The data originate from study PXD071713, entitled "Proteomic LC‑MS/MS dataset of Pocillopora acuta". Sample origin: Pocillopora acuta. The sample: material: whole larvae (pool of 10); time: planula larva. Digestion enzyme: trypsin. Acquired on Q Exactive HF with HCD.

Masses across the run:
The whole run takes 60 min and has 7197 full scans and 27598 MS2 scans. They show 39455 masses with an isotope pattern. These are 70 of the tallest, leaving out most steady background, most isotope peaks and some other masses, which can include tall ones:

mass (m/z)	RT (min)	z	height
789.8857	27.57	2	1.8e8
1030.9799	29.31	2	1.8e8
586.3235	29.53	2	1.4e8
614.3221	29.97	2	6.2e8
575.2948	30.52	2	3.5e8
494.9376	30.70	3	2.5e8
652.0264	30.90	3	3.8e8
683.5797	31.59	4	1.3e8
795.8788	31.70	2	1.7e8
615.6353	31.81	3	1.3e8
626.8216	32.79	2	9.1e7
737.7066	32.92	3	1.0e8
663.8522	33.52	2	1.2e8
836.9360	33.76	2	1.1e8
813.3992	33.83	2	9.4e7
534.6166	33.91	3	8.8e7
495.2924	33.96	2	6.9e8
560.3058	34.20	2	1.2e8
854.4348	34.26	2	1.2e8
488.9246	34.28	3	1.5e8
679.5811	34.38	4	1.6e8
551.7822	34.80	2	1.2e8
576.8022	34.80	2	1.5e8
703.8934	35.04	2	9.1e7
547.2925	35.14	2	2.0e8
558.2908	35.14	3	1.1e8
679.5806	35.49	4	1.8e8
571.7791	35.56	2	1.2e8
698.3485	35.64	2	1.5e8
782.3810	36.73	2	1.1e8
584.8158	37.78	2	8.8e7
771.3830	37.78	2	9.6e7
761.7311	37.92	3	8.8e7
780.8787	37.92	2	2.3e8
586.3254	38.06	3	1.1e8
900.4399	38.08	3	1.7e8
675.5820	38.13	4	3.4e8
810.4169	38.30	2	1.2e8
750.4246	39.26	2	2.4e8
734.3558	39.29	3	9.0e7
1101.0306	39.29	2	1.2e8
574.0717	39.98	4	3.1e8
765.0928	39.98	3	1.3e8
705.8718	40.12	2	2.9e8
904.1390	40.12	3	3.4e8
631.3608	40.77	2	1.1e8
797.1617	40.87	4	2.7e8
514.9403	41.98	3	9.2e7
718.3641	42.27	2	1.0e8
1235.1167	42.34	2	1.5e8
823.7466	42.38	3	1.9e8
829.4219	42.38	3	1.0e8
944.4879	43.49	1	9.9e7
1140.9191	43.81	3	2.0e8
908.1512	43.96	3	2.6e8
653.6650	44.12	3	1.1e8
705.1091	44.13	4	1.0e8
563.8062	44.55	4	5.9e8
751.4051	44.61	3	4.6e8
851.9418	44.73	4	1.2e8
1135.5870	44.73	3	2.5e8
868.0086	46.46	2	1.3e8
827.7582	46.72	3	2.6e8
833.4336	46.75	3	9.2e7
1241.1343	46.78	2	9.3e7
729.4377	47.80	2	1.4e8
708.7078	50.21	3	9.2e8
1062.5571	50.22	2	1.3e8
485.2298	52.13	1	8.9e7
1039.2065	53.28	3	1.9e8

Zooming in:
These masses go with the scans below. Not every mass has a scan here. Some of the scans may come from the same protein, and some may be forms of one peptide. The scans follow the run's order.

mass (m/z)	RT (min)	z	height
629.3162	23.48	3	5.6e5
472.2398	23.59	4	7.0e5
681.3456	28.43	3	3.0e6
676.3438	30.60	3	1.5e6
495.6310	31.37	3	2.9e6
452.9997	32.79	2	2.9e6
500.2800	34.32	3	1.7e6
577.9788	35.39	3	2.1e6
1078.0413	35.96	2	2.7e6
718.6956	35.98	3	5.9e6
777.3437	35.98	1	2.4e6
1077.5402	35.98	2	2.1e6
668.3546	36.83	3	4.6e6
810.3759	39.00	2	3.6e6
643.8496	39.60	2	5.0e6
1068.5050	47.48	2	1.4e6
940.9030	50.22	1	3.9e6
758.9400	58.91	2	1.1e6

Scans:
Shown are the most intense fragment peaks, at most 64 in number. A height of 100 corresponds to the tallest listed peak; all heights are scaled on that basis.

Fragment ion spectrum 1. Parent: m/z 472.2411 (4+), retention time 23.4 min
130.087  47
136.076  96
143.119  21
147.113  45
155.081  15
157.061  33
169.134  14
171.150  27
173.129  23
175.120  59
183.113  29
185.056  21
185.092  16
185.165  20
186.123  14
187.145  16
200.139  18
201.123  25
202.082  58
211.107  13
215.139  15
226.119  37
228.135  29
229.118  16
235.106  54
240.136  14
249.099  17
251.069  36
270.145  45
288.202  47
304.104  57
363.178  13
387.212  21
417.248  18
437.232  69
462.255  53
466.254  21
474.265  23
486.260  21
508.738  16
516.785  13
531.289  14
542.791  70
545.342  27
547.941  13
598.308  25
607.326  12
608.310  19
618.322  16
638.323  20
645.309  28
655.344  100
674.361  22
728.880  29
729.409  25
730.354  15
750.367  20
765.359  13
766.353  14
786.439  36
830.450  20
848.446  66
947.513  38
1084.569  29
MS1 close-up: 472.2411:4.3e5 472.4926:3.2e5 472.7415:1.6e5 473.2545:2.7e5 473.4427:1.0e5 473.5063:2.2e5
Peak identities: {"y1": 175.12, "y2": 288.20, "y3": 417.25, "y4": 545.34, "y7": 848.45, "y8": 947.51, "y8²⁺": 474.27, "y9": 1084.57, "y9²⁺": 542.79, "y11²⁺": 655.34, "y11³⁺": 437.23, "y12²⁺": 728.88, "y12³⁺": 486.26, "b2": 202.08, "y7-H2O": 830.45, "y10-NH3²⁺": 598.31, "b2-NH3": 185.06, "int PQH": 363.18}
Likeliest peptide: SNLDFPQHVSTDKEIR
Confidence: 99%

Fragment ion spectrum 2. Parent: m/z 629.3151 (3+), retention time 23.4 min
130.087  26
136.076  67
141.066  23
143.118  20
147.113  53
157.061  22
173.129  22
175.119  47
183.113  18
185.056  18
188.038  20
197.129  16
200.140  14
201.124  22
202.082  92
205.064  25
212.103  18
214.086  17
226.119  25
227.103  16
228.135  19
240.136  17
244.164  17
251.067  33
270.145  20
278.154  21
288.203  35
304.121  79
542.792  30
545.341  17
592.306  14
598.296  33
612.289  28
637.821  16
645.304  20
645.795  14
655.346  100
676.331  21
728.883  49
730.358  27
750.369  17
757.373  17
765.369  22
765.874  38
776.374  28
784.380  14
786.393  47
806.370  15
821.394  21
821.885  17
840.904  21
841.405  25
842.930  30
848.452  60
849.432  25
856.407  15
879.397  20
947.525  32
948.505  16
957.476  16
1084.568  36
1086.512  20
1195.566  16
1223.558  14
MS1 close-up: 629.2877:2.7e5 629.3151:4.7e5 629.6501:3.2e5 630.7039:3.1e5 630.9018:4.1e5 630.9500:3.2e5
The same neutral mass as scan 1, in a different charge state and at about the same time. The peaks in common include that scan's y2, y4, y7, y8, y9, y9²⁺, y11²⁺ and y12²⁺.
Peak identities: {"y1": 175.12, "y2": 288.20, "y4": 545.34, "y7": 848.45, "y8": 947.53, "y9": 1084.57, "y9²⁺": 542.79, "y11²⁺": 655.35, "y12²⁺": 728.88, "y13²⁺": 786.39, "y14²⁺": 842.93, "b2": 202.08, "b2-NH3": 185.06}
Likeliest peptide: SNLDFPQHVSTDKEIR
Confidence: 90%

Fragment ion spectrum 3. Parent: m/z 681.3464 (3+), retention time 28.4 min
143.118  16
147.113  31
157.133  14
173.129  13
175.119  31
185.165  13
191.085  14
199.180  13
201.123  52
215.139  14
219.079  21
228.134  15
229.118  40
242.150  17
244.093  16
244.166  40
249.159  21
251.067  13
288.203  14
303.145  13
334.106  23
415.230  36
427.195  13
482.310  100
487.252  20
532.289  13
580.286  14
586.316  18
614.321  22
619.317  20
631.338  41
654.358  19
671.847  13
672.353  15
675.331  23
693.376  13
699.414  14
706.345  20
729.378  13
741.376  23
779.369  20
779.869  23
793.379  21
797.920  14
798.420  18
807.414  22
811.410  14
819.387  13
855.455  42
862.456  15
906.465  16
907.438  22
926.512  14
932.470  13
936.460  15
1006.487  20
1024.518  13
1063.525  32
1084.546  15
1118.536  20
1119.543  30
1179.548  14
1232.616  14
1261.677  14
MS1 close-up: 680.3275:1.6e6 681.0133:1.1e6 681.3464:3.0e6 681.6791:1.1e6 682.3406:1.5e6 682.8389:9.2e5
Peak identities: {"y1": 175.12, "y2": 288.20, "y7": 855.46, "y8": 926.51, "y9²⁺": 532.29, "y11": 1261.68, "y11²⁺": 631.34, "y13²⁺": 741.38, "y14²⁺": 797.92, "b2": 219.08, "b3": 334.11, "a2": 191.09, "prec-NH3³⁺": 675.33, "y14²⁺ isotope": 798.42}
Likeliest peptide: M[Oxidation]ADLLGYPTHASHITELR via the M+1 peak
Confidence: 99%

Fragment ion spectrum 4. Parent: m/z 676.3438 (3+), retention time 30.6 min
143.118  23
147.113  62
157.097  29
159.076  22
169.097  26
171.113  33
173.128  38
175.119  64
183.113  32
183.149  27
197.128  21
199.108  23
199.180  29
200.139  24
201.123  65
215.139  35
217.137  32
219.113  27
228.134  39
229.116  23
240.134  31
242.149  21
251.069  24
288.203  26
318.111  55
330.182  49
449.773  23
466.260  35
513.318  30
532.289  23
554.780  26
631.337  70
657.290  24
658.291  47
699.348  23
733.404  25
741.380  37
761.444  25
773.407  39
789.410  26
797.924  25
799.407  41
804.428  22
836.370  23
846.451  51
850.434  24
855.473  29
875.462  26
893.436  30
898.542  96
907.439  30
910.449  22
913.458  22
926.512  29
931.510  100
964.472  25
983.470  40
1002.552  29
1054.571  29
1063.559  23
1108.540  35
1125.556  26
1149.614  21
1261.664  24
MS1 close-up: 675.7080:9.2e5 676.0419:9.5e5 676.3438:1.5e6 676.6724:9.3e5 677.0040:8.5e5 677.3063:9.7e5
Peak identities: {"y1": 175.12, "y2": 288.20, "y7": 855.47, "y8": 926.51, "y9": 1063.56, "y9²⁺": 532.29, "y11": 1261.66, "y11²⁺": 631.34, "y13²⁺": 741.38, "y14²⁺": 797.92, "b3": 318.11, "y14-NH3²⁺": 789.41}
Likeliest peptide: MADLLGYPTHASHITELR via the M+2 peak
Confidence: 99%

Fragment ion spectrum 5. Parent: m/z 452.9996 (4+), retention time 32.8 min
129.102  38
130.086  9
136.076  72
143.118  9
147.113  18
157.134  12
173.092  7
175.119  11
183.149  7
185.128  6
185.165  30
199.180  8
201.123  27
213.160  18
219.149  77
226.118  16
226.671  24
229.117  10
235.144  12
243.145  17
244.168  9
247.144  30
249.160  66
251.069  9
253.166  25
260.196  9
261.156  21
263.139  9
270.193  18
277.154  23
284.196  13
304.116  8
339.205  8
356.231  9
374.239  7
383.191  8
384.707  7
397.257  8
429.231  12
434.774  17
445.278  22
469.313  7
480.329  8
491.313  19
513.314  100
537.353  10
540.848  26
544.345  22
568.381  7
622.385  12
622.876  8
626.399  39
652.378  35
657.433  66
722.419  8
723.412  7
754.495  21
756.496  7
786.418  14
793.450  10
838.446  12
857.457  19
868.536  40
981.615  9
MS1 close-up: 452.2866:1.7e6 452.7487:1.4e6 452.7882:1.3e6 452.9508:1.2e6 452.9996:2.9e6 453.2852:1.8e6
Peak identities: {"y1": 147.11, "y2": 260.20, "y3": 397.26, "y6": 786.42, "y7": 857.46, "y7²⁺": 429.23, "b2": 270.19, "b4": 480.33, "b5": 537.35, "b6": 652.38, "b7": 723.41, "b8": 838.45, "y1-H2O": 129.10, "y1-NH3": 130.09, "y6-CH4SO": 722.42, "y6-H2O²⁺": 384.71, "b2-NH3": 253.17, "b3-H2O²⁺": 175.12}
Likeliest peptide: LRPLGDADLAEM[Oxidation]LHLK via the M+1 peak
Confidence: 99%

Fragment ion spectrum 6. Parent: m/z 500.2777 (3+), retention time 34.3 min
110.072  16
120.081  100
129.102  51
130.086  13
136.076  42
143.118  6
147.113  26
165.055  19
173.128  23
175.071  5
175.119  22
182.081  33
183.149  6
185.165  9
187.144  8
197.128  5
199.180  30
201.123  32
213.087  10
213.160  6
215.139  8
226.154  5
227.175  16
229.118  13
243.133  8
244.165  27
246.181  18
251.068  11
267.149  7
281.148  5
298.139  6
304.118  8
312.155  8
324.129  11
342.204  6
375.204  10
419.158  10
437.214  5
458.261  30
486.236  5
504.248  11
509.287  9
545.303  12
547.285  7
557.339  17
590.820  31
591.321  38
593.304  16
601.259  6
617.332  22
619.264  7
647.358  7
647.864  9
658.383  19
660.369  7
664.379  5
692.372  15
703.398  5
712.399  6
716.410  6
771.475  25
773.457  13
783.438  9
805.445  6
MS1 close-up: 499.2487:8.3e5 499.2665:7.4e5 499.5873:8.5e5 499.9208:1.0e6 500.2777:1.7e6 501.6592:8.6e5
Peak identities: {"y1": 147.11, "y2": 244.17, "y3": 375.20, "y4": 504.25, "y5": 617.33, "y12²⁺": 664.38, "b7": 712.40, "b8": 783.44, "y1-H2O": 129.10, "y1-NH3": 130.09, "y2-H2O": 226.15, "y4-H2O": 486.24, "b3-H2O": 267.15}
Likeliest peptide: GNLKELGAVLEMPK
Confidence: 90%

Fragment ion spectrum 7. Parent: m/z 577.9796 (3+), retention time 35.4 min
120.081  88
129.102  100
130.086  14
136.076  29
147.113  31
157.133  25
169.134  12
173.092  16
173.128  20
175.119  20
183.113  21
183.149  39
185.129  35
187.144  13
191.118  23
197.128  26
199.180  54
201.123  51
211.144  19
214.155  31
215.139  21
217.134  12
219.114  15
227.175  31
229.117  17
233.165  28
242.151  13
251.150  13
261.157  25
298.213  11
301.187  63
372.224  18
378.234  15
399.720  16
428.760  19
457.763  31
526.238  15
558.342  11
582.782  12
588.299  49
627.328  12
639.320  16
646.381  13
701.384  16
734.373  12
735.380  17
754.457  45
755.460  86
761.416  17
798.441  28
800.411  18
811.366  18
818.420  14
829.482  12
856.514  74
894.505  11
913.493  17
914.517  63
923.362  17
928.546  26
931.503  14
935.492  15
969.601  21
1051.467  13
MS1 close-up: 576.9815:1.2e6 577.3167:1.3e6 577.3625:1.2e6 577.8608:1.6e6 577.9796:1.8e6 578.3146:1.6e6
Peak identities: {"y1": 147.11, "y2": 261.16, "y8": 923.36, "y9": 1051.47, "y9²⁺": 526.24, "y10²⁺": 582.78, "y11²⁺": 639.32, "b2": 229.12, "y1-H2O": 129.10, "y1-NH3": 130.09, "a2": 201.12}
Likeliest peptide: EVLILLKDDLGM[Oxidation]DNK
Confidence: 45%
Next best: EVLLLLKDDLGM[Oxidation]DNK (45%)

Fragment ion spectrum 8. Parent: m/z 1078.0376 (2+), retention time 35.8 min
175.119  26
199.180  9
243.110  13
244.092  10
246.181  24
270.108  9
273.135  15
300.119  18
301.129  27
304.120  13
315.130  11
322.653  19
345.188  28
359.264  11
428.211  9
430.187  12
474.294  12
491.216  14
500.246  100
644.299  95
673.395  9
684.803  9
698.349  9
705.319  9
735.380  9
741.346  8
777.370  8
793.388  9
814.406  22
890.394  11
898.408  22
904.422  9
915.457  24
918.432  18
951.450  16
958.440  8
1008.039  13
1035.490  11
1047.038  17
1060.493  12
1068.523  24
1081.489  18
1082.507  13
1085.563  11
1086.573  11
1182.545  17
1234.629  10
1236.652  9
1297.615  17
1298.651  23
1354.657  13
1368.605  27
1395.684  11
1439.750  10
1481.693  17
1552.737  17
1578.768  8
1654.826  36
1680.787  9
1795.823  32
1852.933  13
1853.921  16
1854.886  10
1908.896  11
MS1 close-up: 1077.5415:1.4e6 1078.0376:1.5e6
Peak identities: {"y2": 246.18, "y3": 359.26, "y4": 474.29, "y6": 673.40, "y11": 1236.65, "y15": 1654.83, "b4": 500.25, "b8": 918.43, "b9": 1081.49, "b10": 1182.55, "b12": 1368.61, "b12²⁺": 684.80, "b13": 1481.69, "b13²⁺": 741.35, "b14": 1552.74, "b15": 1680.79, "b16": 1795.82, "b16²⁺": 898.41, "b17": 1908.90, "prec-H2O²⁺": 1068.52, "int DPS": 300.12, "int AQD": 315.13, "int LAQD": 428.21}
Likeliest peptide: IRDDPSSFYTGELAQDIVK via the M+1 peak
Confidence: 99%

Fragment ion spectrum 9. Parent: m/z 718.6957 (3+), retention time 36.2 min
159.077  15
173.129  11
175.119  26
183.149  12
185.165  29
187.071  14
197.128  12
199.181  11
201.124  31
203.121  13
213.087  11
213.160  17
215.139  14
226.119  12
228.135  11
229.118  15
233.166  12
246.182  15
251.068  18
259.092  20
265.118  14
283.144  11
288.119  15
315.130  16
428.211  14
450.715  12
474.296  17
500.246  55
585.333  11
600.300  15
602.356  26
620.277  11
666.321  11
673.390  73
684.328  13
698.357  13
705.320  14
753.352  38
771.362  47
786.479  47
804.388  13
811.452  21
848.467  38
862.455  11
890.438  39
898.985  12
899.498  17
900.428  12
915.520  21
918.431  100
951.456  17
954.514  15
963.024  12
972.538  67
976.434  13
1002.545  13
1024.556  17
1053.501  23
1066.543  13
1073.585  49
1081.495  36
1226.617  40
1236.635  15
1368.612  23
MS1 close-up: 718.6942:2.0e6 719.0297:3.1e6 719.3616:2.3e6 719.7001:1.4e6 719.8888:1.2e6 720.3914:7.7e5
Peak identities: {"y2": 246.18, "y4": 474.30, "y5": 602.36, "y6": 673.39, "y7": 786.48, "y8": 915.52, "y9": 972.54, "y10": 1073.59, "y11": 1236.64, "b4": 500.25, "b6": 684.33, "b7": 771.36, "b8": 918.43, "b9": 1081.50, "b11²⁺": 620.28, "b12": 1368.61, "y5-NH3": 585.33, "y9-H2O": 954.51, "b6-H2O": 666.32, "b7-H2O": 753.35, "b8-H2O": 900.43, "b8-H2O²⁺": 450.72, "a8": 890.44, "a9": 1053.50, "int TG": 159.08, "int IV-CO": 185.17, "int GE": 187.07, "int DI-CO": 201.12, "int DP": 213.09, "int IV": 213.16, "int DI": 229.12, "int YT": 265.12, "int TGE": 288.12, "int AQD": 315.13}
Likeliest peptide: IRDDPSSFYTGELAQDIVK
Confidence: 99%

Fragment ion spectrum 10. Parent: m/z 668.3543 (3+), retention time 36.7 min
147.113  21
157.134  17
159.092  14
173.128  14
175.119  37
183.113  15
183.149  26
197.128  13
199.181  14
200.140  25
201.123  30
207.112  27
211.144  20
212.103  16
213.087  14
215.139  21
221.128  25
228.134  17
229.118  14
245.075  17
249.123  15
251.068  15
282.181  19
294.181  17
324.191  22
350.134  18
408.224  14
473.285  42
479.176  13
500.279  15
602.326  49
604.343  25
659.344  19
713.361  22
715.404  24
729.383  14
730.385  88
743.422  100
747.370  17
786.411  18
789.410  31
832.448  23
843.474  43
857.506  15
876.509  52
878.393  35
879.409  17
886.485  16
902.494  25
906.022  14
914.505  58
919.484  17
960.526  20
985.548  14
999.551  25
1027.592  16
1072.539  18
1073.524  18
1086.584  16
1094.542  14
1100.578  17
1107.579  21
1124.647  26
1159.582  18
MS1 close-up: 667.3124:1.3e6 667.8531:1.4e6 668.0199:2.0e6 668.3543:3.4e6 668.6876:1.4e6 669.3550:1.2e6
Peak identities: {"y1": 175.12, "y4": 473.29, "y5": 602.33, "y6": 730.39, "y7": 843.47, "y8": 914.51, "y9": 1027.59, "y10": 1124.65, "b2": 229.12, "b6": 747.37, "b10": 1159.58, "y6-NH3": 713.36, "a2": 201.12, "int PLA": 282.18}
Likeliest peptide: IDKDFQMPLAIQEGLQR via the M+1 peak
Confidence: 99%

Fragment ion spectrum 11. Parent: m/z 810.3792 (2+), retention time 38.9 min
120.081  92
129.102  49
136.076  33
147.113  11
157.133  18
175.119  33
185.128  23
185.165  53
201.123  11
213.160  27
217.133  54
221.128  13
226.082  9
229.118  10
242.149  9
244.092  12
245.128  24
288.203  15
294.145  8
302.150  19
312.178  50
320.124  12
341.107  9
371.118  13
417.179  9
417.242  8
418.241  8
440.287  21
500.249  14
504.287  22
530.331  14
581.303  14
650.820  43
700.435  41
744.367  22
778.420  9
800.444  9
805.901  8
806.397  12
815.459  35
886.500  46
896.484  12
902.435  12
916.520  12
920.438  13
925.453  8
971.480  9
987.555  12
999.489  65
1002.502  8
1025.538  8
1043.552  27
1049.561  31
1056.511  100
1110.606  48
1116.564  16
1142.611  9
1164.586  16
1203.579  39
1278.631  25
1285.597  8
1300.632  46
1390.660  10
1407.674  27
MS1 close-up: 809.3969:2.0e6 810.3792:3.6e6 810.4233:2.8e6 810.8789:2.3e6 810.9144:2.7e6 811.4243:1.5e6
Peak identities: {"y1": 175.12, "y4": 418.24, "y5": 581.30, "y6": 744.37, "y8": 902.44, "y9": 999.49, "y9²⁺": 500.25, "y10": 1056.51, "y11": 1203.58, "y12": 1300.63, "y12²⁺": 650.82, "b3": 320.12, "b4": 417.18, "int GFP": 302.15, "imm. F": 120.08, "imm. Y": 136.08}
Likeliest peptide: DGFPFGPSAYYAATR
Confidence: 99%

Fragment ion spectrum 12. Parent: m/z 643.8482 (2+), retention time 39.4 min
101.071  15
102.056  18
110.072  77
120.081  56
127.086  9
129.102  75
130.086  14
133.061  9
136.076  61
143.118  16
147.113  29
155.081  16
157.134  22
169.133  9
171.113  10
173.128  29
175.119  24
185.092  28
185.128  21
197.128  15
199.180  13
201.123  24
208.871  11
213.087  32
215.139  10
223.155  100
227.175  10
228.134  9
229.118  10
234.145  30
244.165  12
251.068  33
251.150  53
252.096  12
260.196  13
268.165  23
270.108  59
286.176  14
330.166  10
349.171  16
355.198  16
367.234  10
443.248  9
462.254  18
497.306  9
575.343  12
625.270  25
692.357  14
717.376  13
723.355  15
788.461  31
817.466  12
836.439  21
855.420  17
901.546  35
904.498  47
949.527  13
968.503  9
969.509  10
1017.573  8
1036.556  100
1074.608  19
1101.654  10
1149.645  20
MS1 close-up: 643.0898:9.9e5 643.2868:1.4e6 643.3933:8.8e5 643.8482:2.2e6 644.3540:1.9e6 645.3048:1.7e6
Peak identities: {"y1": 147.11, "y2": 234.15, "y3": 349.17, "y4": 462.25, "y5": 575.34, "y7": 817.47, "y8": 904.50, "y9": 1017.57, "y10": 1074.61, "b2": 213.09, "b3": 270.11, "y1-H2O": 129.10, "y1-NH3": 130.09, "b3-H2O": 252.10, "a2": 185.09, "int PGL": 268.17, "int LSE": 330.17, "int PGLS": 355.20, "int LSEL": 443.25, "imm. E": 102.06}
Likeliest peptide: DPGLSELLLDSK
Confidence: 99%

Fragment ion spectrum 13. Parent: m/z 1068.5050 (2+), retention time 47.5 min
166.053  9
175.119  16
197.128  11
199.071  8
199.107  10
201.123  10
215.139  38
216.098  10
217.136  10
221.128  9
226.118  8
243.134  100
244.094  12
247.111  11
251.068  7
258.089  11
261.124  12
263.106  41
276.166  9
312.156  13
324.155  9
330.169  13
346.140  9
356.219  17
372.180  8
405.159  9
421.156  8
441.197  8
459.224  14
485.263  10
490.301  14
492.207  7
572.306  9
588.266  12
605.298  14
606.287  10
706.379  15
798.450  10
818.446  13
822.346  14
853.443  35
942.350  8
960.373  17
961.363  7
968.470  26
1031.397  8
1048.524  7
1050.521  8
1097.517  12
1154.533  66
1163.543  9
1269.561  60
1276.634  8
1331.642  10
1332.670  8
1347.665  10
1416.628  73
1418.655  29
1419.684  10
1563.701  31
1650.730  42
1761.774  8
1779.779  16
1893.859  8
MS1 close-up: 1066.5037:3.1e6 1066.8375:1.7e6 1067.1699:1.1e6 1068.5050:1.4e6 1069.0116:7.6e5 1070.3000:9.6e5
Peak identities: nothing assigned
Likeliest peptide: unknown
Part of the spectrum fits: IEIESFFDGEDFSETLTR [z=2] - y1 175.12, b2 243.13, y2 276.17, b3 356.22, b4 485.26, y4 490.30, y7 853.44, y8 968.47, y9 1097.52, y10 1154.53, y11 1269.56, y12 1416.63, y13 1563.70, y14 1650.73, y15 1779.78

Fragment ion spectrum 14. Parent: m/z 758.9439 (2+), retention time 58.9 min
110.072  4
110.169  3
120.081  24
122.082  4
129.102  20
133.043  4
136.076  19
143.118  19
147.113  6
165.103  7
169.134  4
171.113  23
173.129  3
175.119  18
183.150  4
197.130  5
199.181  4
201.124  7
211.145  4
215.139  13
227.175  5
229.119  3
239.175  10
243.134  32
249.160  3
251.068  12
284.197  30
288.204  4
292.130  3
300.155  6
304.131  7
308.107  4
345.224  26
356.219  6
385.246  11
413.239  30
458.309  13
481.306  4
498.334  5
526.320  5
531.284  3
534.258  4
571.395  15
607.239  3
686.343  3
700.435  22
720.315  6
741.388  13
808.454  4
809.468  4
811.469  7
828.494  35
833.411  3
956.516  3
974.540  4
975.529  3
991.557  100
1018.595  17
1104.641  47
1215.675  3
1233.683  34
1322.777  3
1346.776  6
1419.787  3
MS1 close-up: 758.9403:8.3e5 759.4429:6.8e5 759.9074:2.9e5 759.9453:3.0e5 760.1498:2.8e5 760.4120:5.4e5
Peak identities: {"y1": 175.12, "y2": 288.20, "y3": 345.22, "y4": 458.31, "y5": 571.40, "y6": 700.44, "y7": 828.49, "y8": 991.56, "y9": 1104.64, "y10": 1233.68, "y11": 1346.78, "b2": 171.11, "b3": 284.20, "b4": 413.24, "b5": 526.32, "y7-NH3": 811.47, "y8-NH3": 974.54, "y10-H2O": 1215.68, "a2": 143.12, "a4": 385.25, "int LL-CO": 199.18, "int LE-CO": 215.14, "int LL": 227.18, "int LE": 243.13, "int YQ": 292.13, "int LLE": 356.22, "int EIYQ": 534.26, "imm. Y": 136.08}
Likeliest peptide: GLLEIYQELLGLR
Confidence: 99%

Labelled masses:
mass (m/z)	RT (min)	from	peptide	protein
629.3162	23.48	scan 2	SNLDFPQHVSTDKEIR	Peptidase M3A/M3B catalytic domain-containing protein (A0AAU9WYL3)
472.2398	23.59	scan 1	SNLDFPQHVSTDKEIR	Peptidase M3A/M3B catalytic domain-containing protein (A0AAU9WYL3)
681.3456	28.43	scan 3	M[Oxidation]ADLLGYPTHASHITELR via the M+1 peak	Peptidase M3A/M3B catalytic domain-containing protein (A0AAU9WYL3)
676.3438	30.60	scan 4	MADLLGYPTHASHITELR via the M+2 peak	Peptidase M3A/M3B catalytic domain-containing protein (A0AAU9WYL3)
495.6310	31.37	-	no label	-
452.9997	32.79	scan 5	LRPLGDADLAEM[Oxidation]LHLK via the M+1 peak	Peptidase M3A/M3B catalytic domain-containing protein (A0AAU9WYL3)
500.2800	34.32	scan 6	GNLKELGAVLEMPK	Gamma-glutamyltransferase (A0A3M6UZ92)
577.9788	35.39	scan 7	EVLILLKDDLGM[Oxidation]DNK (I or L uncertain)	EF-hand domain-containing protein (A0A3M6U3K0)
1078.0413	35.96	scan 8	IRDDPSSFYTGELAQDIVK via the M+1 peak	Gamma-glutamyltransferase (A0A3M6UZ92)
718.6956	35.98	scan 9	IRDDPSSFYTGELAQDIVK	Gamma-glutamyltransferase (A0A3M6UZ92)
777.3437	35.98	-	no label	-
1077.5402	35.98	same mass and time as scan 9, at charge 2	IRDDPSSFYTGELAQDIVK	Gamma-glutamyltransferase (A0A3M6UZ92)
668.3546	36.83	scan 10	IDKDFQMPLAIQEGLQR via the M+1 peak	Gamma-glutamyltransferase (A0A3M6UZ92)
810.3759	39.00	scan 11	DGFPFGPSAYYAATR	Gamma-glutamyltransferase (A0A3M6UZ92)
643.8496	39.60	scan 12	DPGLSELLLDSK	Gamma-glutamyltransferase (A0A3M6UZ92)
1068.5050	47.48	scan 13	no label	-
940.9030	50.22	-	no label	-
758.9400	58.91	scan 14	GLLEIYQELLGLR	Peptidase M3A/M3B catalytic domain-containing protein (A0AAU9WYL3)

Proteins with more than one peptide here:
- Scans 1, 2, 3, 4, 5 and 14: 4 peptides of Peptidase M3A/M3B catalytic domain-containing protein (PMEA_00014028, A0AAU9WYL3, Pocillopora meandrina). These scans cover residues 61-76, 246-263, 282-297 and 348-360 of its 659 residues.
- Scans 6, 8, 9, 10, 11 and 12: 5 peptides of Gamma-glutamyltransferase (pdam_00021829, A0A3M6UZ92, Pocillopora damicornis). These scans cover residues 223-248, 256-274, 690-704 and 1041-1057 of its 1124 residues.